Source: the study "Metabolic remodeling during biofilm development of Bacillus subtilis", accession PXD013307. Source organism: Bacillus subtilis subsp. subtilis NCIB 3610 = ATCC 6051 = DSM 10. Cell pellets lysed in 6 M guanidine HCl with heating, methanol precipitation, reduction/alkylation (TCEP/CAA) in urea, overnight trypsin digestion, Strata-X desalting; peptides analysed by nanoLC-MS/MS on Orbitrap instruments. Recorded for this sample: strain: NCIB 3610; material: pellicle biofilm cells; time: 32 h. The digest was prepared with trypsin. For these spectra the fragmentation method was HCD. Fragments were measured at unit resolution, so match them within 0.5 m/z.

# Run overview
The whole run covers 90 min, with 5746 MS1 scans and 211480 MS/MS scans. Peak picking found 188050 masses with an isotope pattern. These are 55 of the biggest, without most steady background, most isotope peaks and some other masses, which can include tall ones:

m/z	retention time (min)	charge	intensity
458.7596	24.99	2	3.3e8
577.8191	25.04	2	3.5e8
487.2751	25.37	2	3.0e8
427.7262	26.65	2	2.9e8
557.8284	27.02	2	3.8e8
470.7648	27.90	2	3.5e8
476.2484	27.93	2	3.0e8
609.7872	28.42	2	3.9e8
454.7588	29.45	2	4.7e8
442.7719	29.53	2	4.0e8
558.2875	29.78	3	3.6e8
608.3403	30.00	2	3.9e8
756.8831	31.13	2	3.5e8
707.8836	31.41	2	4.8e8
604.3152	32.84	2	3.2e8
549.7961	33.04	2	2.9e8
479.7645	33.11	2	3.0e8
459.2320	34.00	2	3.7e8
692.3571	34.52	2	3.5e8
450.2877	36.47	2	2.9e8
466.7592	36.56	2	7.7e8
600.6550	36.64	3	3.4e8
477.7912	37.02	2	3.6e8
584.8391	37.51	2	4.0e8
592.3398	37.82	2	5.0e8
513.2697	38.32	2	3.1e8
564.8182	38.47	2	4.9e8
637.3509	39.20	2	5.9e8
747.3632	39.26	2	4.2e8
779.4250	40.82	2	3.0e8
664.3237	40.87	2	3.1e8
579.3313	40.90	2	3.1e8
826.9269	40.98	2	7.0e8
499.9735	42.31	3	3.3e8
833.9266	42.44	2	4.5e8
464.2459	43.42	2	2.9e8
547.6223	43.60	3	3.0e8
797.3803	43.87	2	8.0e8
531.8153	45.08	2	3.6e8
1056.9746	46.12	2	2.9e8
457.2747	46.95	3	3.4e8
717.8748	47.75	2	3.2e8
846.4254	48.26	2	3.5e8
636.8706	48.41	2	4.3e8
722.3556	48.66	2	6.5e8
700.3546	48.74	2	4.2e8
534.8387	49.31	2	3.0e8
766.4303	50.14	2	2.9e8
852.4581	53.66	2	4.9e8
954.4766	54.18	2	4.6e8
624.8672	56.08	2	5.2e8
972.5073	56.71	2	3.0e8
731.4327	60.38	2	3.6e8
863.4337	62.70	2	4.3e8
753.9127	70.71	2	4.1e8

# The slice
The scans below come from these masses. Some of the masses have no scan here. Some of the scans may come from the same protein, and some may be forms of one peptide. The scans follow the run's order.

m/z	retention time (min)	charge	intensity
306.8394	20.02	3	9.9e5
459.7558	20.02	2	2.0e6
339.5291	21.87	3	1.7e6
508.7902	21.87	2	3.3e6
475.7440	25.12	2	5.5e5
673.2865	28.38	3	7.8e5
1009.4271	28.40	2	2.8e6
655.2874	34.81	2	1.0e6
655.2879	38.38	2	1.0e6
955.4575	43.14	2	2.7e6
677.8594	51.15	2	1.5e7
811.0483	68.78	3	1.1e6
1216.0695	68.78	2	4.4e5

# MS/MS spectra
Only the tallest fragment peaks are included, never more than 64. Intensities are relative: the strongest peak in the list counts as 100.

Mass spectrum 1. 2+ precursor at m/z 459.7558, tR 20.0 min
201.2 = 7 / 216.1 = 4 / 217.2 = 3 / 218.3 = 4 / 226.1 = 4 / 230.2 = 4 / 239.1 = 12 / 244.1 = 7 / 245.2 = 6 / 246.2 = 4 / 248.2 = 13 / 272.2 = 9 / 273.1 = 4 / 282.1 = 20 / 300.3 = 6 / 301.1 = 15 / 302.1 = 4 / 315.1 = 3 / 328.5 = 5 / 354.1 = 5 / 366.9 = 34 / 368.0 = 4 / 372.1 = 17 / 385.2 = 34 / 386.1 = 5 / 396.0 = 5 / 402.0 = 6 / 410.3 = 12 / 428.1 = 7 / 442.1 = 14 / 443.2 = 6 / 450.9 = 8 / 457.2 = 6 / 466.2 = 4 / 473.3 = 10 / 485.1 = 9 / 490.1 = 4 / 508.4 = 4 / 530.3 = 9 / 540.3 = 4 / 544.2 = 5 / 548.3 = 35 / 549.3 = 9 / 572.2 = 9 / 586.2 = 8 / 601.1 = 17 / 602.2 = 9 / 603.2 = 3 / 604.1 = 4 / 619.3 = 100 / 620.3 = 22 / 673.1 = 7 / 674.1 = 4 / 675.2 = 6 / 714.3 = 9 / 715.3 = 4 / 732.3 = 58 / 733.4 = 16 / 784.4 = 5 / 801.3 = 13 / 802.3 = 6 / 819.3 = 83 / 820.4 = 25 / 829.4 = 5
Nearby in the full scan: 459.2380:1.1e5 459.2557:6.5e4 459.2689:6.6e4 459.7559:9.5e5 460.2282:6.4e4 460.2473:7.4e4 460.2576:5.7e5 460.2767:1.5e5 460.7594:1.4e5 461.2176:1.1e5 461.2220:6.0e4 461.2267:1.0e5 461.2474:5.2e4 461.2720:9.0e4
Assigned peaks:
| m/z | ion |
|---|---|
| 248.2 | y2 +TK |
| 385.2 | y3 +H |
| 548.3 | y4 +Y |
| 619.3 | y5 +A |
| 732.3 | y6 +I |
| 366.9 | y6^2 |
| 819.3 | y7 +S |
| 410.3 | y7^2 |
| 300.3 | b3 +VSI |
| 230.2 | y2-H2O |
| 530.3 | y4-H2O |
| 301.1 | y5-H2O^2 |
| 282.1 | b3-H2O |
| 272.2 | a3 |
| 386.1 | y3 M+1 |
| 549.3 | y4 M+1 |
| 620.3 | y5 M+1 |
| 733.4 | y6 M+1 |
| 820.4 | y7 M+1 |
Interpretation: VSIAYHTK
Reliability: 99%
Alternative assignments: none
Protein: Uncharacterized protein YqjY (yqjY, P54562)

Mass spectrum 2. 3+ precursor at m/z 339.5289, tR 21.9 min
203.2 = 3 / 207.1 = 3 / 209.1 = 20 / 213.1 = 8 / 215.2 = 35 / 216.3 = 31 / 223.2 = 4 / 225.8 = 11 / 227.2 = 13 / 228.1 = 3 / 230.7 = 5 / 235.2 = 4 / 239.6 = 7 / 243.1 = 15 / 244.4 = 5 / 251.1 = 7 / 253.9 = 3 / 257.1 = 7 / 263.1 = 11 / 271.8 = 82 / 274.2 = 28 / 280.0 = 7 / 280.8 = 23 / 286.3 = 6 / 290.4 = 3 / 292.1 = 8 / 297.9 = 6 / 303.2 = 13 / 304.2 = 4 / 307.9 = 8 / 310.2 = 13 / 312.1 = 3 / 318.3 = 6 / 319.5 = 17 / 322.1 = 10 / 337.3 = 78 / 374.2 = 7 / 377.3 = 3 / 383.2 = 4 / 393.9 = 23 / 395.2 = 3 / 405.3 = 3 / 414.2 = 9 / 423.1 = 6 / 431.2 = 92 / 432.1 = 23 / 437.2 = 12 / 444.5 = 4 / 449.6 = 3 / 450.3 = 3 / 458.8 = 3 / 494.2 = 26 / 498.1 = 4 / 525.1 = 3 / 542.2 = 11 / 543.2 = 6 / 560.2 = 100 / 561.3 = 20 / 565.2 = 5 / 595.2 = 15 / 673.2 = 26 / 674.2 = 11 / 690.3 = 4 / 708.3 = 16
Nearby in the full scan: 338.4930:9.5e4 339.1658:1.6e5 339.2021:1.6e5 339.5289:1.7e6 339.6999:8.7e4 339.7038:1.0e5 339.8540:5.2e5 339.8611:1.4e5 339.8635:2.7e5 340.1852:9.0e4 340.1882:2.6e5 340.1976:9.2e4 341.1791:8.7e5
Assigned peaks:
| m/z | ion |
|---|---|
| 303.2 | y2 +KR |
| 374.2 | y3 +A |
| 431.2 | y4 +G |
| 560.2 | y5 +E |
| 280.8 | y5^2 |
| 673.2 | y6 +L |
| 337.3 | y6^2 |
| 393.9 | y7^2 +L |
| 263.1 | y7^3 |
| 322.1 | b6^2 |
| 271.8 | y5-H2O^2 |
| 432.1 | y4 M+1 |
| 561.3 | y5 M+1 |
| 674.2 | y6 M+1 |
Interpretation: ETLLEGAKR
Reliability: 99%
Alternative assignments: none
Protein: Biotin synthase (bioB, P53557)

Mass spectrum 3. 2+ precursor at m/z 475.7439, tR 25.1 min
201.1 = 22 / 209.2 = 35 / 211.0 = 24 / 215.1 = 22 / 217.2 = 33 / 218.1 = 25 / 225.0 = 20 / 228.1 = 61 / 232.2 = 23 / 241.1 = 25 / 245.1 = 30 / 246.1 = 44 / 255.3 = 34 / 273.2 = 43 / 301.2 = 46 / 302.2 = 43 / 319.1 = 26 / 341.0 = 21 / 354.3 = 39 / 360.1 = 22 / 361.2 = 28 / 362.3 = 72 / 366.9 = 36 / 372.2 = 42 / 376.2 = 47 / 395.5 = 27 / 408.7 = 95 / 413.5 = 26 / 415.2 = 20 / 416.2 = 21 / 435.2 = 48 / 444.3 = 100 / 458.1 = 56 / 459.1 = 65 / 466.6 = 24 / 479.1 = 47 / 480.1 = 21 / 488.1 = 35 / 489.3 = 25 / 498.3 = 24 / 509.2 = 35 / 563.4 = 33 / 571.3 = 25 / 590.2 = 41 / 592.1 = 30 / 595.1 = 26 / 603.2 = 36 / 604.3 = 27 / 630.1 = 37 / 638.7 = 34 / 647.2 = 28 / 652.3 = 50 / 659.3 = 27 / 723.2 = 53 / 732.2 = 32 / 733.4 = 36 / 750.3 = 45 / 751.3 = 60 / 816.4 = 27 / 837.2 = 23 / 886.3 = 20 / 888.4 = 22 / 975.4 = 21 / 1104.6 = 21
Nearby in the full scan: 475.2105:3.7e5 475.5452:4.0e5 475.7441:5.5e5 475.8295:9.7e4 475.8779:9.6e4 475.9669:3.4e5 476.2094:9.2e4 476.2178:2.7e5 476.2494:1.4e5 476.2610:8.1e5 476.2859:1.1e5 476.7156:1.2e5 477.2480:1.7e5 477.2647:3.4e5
Assigned peaks:
| m/z | ion |
|---|---|
| 479.1 | y4 |
| 592.1 | y5 +I |
| 723.2 | y6 +M |
| 362.3 | y6^2 |
| 837.2 | y7 +N |
| 228.1 | b2 +LN |
| 733.4 | b6 |
| 201.1 | y2-NH3 |
| 211.0 | b2-NH3 |
| 341.0 | b3-H2O |
| 466.6 | prec-H2O^2 |
Interpretation: LNMIM[+15.9949]NAK
Reliability: 85%
Alternative assignments: none
Protein: Biotin synthase (bioB, P53557)

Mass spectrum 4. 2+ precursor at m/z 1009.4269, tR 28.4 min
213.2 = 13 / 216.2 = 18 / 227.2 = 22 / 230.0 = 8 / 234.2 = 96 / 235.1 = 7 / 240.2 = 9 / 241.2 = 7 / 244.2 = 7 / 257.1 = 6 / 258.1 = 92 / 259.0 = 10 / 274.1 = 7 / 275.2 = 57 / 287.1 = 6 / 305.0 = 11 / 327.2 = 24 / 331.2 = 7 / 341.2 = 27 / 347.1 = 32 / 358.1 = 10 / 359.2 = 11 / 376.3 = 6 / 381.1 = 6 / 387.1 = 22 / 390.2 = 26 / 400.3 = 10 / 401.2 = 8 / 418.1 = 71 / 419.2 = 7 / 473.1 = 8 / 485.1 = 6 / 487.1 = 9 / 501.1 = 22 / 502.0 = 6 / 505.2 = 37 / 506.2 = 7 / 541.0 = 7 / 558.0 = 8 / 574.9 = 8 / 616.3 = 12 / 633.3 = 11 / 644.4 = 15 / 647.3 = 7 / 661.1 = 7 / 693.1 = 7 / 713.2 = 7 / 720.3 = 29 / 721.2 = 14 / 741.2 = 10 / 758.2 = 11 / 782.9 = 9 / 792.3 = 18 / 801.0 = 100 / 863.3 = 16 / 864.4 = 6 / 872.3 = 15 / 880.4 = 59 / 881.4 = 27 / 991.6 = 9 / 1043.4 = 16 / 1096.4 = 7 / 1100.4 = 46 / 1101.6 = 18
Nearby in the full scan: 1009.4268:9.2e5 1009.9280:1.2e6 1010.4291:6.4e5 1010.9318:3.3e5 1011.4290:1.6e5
Assigned peaks:
| m/z | ion |
|---|---|
| 234.2 | y2 +SK |
| 347.1 | y3 +I |
| 505.2 | y5 +SA |
| 633.3 | y6 +Q |
| 720.3 | y7 +S |
| 880.4 | y8 +C[+57.0215] |
| 1043.4 | y9 +Y |
| 1100.4 | y10 +G |
| 801.0 | y14^2 |
| 258.1 | b3 +SGL |
| 758.2 | b7 |
| 216.2 | y2-H2O |
| 863.3 | y8-NH3 |
| 240.2 | b3-H2O |
| 741.2 | b7-NH3 |
| 230.0 | a3 |
| 390.2 | a4 |
| 400.3 | y4-H2O or b4-H2O |
| 418.1 | b4 or y4 |
| 616.3 | y6-NH3 or a6 |
| 506.2 | y5 M+1 |
| 721.2 | y7 M+1 |
| 864.4 | y8-NH3 M+1 |
| 881.4 | y8 M+1 |
| 1101.6 | y10 M+1 |
Interpretation: SGLC[+57.0215]PENC[+57.0215]GYC[+57.0215]SQSAISK
Reliability: 99%
Alternative assignments: none
Protein: Biotin synthase (bioB, P53557)

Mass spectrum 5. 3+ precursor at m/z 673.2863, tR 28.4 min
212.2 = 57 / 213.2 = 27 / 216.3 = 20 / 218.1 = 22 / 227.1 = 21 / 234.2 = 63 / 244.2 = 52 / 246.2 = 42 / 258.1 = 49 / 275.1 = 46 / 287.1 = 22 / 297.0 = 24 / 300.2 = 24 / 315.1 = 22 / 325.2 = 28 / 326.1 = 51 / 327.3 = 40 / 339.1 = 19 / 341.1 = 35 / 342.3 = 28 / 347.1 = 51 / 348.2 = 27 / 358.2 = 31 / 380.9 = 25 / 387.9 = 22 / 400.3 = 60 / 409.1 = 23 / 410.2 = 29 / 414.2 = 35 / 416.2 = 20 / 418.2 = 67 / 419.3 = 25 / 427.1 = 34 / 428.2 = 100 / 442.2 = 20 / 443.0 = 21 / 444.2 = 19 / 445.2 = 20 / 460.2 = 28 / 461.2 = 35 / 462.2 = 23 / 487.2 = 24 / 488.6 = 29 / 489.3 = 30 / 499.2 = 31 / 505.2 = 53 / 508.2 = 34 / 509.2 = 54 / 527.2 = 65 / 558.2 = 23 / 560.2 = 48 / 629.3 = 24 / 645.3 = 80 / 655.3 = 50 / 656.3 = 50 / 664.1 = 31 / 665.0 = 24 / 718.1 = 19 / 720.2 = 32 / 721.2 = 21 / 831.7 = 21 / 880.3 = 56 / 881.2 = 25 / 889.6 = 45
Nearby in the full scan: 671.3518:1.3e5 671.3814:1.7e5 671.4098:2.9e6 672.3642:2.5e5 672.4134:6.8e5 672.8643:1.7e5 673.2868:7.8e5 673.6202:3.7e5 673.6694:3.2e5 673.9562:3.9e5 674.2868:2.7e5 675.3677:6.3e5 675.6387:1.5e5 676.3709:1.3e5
The same neutral mass as scan 4, in a different charge state and at about the same time. Shared peaks include scan 4's b3, y2, y3, y5, y7 and y8.
Assigned peaks:
| m/z | ion |
|---|---|
| 234.2 | y2 +SK |
| 347.1 | y3 +I |
| 505.2 | y5 +SA |
| 720.2 | y7 +SQ |
| 880.3 | y8 +C[+57.0215] |
| 258.1 | b3 +SGL |
| 488.6 | b9^2 |
| 418.2 | y4 or b4 |
| 487.2 | y5-H2O or a5 |
| 881.2 | y8 M+1 |
Interpretation: SGLC[+57.0215]PENC[+57.0215]GYC[+57.0215]SQSAISK
Reliability: 90%
Alternative assignments: none
Protein: Biotin synthase (bioB, P53557)

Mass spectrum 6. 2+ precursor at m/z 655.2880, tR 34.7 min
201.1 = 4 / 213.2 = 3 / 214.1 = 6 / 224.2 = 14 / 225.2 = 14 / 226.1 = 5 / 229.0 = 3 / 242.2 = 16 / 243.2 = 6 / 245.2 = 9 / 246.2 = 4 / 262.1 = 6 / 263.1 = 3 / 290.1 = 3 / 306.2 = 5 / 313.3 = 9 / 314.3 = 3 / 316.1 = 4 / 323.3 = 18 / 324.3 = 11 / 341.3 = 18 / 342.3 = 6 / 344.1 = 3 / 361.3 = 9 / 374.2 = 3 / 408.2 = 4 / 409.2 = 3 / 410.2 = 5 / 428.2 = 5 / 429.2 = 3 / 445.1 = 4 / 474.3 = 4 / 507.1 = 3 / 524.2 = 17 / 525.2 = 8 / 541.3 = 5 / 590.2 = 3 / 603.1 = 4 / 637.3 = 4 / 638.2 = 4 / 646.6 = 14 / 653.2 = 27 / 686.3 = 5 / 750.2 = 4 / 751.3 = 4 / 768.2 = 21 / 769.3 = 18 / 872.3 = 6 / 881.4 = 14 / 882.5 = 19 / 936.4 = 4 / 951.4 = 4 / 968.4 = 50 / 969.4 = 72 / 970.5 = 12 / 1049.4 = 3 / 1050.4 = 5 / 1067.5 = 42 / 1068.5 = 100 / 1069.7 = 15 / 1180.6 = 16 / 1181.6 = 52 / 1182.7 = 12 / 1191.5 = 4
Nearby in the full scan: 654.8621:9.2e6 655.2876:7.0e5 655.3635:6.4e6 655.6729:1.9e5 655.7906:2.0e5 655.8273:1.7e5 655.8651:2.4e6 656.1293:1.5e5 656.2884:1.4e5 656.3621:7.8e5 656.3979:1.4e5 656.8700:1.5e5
Assigned peaks:
| m/z | ion |
|---|---|
| 290.1 | y2 +DR |
| 361.3 | y3 +A |
| 474.3 | y4 +L |
| 750.2 | y6 +M[+15.9949]E |
| 936.4 | y7 +W |
| 374.2 | b3 +MNQ |
| 344.1 | y3-NH3 |
| 229.0 | b2-NH3 |
Interpretation: MNQWM[+15.9949]ELADR
Reliability: 90%
Alternative assignments: none
Protein: Biotin synthase (bioB, P53557)

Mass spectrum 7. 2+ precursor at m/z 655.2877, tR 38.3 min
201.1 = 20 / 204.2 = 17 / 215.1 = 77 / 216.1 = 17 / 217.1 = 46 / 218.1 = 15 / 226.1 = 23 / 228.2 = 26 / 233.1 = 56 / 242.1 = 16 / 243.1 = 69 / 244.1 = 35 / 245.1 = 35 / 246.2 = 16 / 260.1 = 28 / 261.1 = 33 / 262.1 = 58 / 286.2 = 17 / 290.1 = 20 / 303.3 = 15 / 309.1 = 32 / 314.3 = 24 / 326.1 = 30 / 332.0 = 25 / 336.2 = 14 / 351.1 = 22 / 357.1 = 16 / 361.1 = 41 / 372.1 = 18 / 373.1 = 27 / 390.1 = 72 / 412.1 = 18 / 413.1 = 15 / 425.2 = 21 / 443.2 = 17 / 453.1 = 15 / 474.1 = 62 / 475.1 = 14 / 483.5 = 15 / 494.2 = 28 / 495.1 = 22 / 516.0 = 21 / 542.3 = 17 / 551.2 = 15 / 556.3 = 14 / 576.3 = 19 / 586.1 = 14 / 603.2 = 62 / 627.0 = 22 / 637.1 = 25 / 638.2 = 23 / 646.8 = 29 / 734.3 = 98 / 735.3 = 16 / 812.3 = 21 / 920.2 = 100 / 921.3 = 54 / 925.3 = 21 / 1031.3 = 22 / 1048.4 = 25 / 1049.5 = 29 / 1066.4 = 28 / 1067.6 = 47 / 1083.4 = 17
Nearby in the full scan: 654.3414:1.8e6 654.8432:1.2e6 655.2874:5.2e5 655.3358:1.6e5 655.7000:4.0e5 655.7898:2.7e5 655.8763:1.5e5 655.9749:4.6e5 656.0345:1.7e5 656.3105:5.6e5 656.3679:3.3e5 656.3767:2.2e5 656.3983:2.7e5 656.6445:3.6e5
The same precursor as scan 6, but 4 min later. A modification may sit on another residue here, which would move the fragments between the two sites. Recurring here: that scan's y2, y3 and y4.
Assigned peaks:
| m/z | ion |
|---|---|
| 290.1 | y2 +DR |
| 361.1 | y3 +A |
| 474.1 | y4 +L |
| 603.2 | y5 +E |
| 734.3 | y6 +M |
| 920.2 | y7 +W |
| 1048.4 | y8 +Q |
| 262.1 | b2 +M[+15.9949]N |
| 390.1 | b3 +Q |
| 372.1 | b3-H2O |
| 373.1 | b3-NH3 |
| 475.1 | y4 M+1 |
| 735.3 | y6 M+1 |
| 921.3 | y7 M+1 |
Interpretation: M[+15.9949]NQWMELADR
Reliability: 99%
Alternative assignments: none
Protein: Biotin synthase (bioB, P53557)

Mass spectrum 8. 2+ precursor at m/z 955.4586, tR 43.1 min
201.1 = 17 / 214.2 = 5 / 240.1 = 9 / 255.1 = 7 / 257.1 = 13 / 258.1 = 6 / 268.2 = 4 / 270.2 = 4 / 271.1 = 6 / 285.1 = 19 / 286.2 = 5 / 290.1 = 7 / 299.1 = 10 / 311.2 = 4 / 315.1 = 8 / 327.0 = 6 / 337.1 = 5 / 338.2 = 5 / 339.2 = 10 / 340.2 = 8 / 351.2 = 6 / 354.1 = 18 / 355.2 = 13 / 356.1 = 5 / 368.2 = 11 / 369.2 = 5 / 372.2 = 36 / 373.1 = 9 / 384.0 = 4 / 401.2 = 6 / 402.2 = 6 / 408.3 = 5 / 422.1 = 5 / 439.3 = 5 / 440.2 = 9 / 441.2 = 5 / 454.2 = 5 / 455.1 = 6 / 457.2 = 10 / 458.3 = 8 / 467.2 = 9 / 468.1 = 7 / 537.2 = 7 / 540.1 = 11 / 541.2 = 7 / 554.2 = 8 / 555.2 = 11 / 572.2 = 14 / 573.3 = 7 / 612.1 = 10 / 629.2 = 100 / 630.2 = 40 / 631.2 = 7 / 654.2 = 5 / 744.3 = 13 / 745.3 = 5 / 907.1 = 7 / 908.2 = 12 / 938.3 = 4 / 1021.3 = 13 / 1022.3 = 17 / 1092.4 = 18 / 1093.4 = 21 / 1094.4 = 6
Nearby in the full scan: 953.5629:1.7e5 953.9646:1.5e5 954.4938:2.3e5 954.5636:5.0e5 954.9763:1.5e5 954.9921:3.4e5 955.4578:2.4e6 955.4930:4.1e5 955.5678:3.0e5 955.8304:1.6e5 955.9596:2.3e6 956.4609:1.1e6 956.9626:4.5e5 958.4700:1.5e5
Assigned peaks:
| m/z | ion |
|---|---|
| 290.1 | y2 +DR |
| 629.2 | y6 |
| 744.3 | y7 +D |
| 1021.3 | y9 +NY |
| 1092.4 | y10 +A |
| 201.1 | b2 +TV |
| 315.1 | b3 +N |
| 372.2 | b4 +G |
| 401.2 | y3-NH3 |
| 612.1 | y6-NH3 |
| 354.1 | b4-H2O |
| 467.2 | b5-H2O |
| 555.2 | b6-NH3 |
| 654.2 | b7-NH3 |
| 457.2 | a5 |
| 554.2 | y5-H2O or b6-H2O |
| 572.2 | y5 or b6 |
| 373.1 | b4 M+1 |
| 630.2 | y6 M+1 |
| 745.3 | y7 M+1 |
Interpretation: TVNGISVFANYDGPGQDR
Reliability: 99%
Alternative assignments: none
Protein: Uncharacterized protein YqjY (yqjY, P54562)

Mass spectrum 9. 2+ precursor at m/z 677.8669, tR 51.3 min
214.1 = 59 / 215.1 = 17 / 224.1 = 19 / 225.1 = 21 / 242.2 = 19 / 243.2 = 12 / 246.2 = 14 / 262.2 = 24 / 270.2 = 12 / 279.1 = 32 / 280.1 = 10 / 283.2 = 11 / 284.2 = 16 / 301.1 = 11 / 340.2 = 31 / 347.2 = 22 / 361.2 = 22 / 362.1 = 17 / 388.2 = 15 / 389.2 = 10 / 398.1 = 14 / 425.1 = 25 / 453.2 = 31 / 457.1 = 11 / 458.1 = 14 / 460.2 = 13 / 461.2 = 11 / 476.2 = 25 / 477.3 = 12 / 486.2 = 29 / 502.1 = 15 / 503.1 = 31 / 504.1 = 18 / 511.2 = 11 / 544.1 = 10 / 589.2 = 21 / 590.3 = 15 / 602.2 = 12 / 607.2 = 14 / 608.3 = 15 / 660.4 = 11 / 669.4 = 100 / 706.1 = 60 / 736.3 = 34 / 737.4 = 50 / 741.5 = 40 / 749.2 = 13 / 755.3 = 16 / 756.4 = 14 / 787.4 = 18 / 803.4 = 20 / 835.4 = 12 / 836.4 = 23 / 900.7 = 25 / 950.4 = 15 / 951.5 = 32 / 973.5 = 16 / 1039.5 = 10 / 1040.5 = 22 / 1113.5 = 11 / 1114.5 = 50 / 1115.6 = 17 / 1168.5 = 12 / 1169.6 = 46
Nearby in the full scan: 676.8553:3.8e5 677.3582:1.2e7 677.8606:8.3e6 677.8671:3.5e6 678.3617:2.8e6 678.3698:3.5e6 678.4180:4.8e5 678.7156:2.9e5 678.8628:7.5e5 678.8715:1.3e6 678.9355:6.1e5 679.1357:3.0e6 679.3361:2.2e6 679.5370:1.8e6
Assigned peaks:
| m/z | ion |
|---|---|
| 246.2 | y2 +VK |
| 347.2 | y3 +T |
| 476.2 | y4 +E |
| 589.2 | y5 +I |
| 736.3 | y6 +F |
| 835.4 | y7 +V |
| 950.4 | y8 +D |
| 1113.5 | y9 +Y |
| 242.2 | b2 +QL |
| 458.1 | y4-H2O |
| 224.1 | b2-H2O |
| 225.1 | b2-NH3 |
| 388.2 | b3-NH3 |
| 502.1 | b4-H2O |
| 503.1 | b4-NH3 |
| 602.2 | b5-NH3 |
| 749.2 | b6-NH3 |
| 214.1 | a2 |
Interpretation: QLYDVFIETVK
Reliability: 99%
Alternative assignments: none
Protein: Uncharacterized protein YqjY (yqjY, P54562)

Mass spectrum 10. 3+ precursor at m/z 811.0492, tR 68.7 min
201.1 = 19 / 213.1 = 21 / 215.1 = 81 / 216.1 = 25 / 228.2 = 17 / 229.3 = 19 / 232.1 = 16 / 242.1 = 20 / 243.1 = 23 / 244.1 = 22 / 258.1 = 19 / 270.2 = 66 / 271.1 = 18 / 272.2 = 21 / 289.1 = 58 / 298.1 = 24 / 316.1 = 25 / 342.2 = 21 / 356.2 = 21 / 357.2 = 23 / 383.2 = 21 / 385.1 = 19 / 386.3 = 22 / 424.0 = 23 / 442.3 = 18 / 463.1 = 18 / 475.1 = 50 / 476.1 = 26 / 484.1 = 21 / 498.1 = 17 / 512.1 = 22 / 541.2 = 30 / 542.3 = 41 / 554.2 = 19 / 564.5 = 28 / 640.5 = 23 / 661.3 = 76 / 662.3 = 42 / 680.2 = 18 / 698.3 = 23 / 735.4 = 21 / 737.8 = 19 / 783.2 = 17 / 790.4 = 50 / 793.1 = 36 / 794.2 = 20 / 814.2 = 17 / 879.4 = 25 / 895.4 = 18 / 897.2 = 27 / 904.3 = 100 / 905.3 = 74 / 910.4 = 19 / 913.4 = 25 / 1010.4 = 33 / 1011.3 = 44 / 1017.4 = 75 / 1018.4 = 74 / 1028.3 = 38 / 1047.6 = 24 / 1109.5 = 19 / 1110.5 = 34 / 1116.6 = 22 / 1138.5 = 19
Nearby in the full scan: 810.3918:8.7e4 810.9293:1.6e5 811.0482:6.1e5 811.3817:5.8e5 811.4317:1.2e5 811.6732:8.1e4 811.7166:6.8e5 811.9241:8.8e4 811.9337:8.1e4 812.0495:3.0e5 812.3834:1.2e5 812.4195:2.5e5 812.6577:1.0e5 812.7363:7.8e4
Assigned peaks:
| m/z | ion |
|---|---|
| 232.1 | y2 +GR |
| 289.1 | y3 +G |
| 475.1 | y4 +W |
| 661.3 | y5 +W |
| 790.4 | y6 +E |
| 904.3 | y7 +N |
| 1017.4 | y8 +L |
| 1116.6 | y9 +V |
| 215.1 | b2 +TI |
| 316.1 | b3 +T |
| 897.2 | b8 |
| 1028.3 | b9 +M |
| 564.5 | b10^2 +V |
| 298.1 | b3-H2O |
| 385.1 | b4-H2O |
| 879.4 | b8-H2O |
| 1010.4 | b9-H2O |
| 1109.5 | b10-H2O or y19^2 |
| 662.3 | y5 M+1 |
| 905.3 | y7 M+1 |
Interpretation: TITSSDYEMVTSVLNEWWGGR
Reliability: 99%
Alternative assignments: none
Protein: Uncharacterized protein YqjY (yqjY, P54562)

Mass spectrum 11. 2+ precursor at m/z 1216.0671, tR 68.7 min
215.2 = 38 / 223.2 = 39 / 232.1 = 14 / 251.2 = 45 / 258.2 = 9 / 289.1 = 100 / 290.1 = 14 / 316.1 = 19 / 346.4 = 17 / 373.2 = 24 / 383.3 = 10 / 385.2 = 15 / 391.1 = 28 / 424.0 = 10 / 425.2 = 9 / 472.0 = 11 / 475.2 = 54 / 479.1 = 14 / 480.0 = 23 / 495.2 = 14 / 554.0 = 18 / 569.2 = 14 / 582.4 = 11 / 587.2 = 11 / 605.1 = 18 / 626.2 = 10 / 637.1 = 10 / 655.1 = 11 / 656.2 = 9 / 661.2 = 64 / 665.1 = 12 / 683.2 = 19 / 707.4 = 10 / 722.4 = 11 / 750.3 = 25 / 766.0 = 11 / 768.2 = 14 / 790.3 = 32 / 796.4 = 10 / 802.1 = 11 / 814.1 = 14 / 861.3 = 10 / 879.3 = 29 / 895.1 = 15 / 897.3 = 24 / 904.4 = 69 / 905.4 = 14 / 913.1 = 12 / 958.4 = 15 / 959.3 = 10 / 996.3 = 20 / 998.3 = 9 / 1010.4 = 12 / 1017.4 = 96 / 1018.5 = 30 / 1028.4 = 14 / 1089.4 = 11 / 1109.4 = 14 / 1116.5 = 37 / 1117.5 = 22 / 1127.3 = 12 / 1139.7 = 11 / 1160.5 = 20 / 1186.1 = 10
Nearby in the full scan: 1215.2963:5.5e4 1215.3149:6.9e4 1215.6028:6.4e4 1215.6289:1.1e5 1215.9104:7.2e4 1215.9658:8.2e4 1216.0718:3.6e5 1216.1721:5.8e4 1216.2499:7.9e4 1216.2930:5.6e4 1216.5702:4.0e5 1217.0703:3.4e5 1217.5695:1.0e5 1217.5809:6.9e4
Same neutral mass as scan 10, at another charge and at about the same time. Recurring here: scan 10's y2, y3, y4, y5, y6, y7, y8 and y9.
Assigned peaks:
| m/z | ion |
|---|---|
| 232.1 | y2 +GR |
| 289.1 | y3 +G |
| 475.2 | y4 +W |
| 661.2 | y5 +W |
| 790.3 | y6 +E |
| 904.4 | y7 +N |
| 1017.4 | y8 +L |
| 1116.5 | y9 +V |
| 215.2 | b2 +TI |
| 316.1 | b3 +T |
| 605.1 | b6 +SSD |
| 768.2 | b7 +Y |
| 897.3 | b8 +E |
| 1028.4 | b9 +M |
| 1127.3 | b10 +V |
| 385.2 | b4-H2O |
| 587.2 | b6-H2O |
| 750.3 | b7-H2O |
| 879.3 | b8-H2O |
| 1010.4 | b9-H2O |
| 1109.4 | b10-H2O or y19^2 |
| 905.4 | y7 M+1 |
| 1018.5 | y8 M+1 |
| 1117.5 | y9 M+1 |
Interpretation: TITSSDYEMVTSVLNEWWGGR
Reliability: 99%
Alternative assignments: none
Protein: Uncharacterized protein YqjY (yqjY, P54562)

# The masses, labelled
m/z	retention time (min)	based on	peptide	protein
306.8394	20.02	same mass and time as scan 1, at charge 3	VSIAYHTK	yqjY
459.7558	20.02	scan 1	VSIAYHTK	yqjY
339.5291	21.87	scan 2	ETLLEGAKR	bioB
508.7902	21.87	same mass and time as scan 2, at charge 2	ETLLEGAKR	bioB
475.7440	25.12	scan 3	LNMIM[+15.9949]NAK	bioB
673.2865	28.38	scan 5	SGLC[+57.0215]PENC[+57.0215]GYC[+57.0215]SQSAISK	bioB
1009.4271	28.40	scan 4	SGLC[+57.0215]PENC[+57.0215]GYC[+57.0215]SQSAISK	bioB
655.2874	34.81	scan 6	MNQWM[+15.9949]ELADR	bioB
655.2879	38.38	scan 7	M[+15.9949]NQWMELADR	bioB
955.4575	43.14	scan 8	TVNGISVFANYDGPGQDR	yqjY
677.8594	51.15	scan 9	QLYDVFIETVK	yqjY
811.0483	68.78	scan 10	TITSSDYEMVTSVLNEWWGGR	yqjY
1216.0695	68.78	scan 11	TITSSDYEMVTSVLNEWWGGR	yqjY

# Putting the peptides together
- Scans 1, 8, 9, 10 and 11: 4 peptides of Uncharacterized protein YqjY (yqjY, P54562). These scans cover residues 5-25, 87-97, 114-121 and 132-149 of its 156 residues.
- Scans 2, 3, 4, 5, 6 and 7: 4 peptides of Biotin synthase (bioB, P53557). These scans cover residues 1-10, 54-79 and 91-99 of its 335 residues.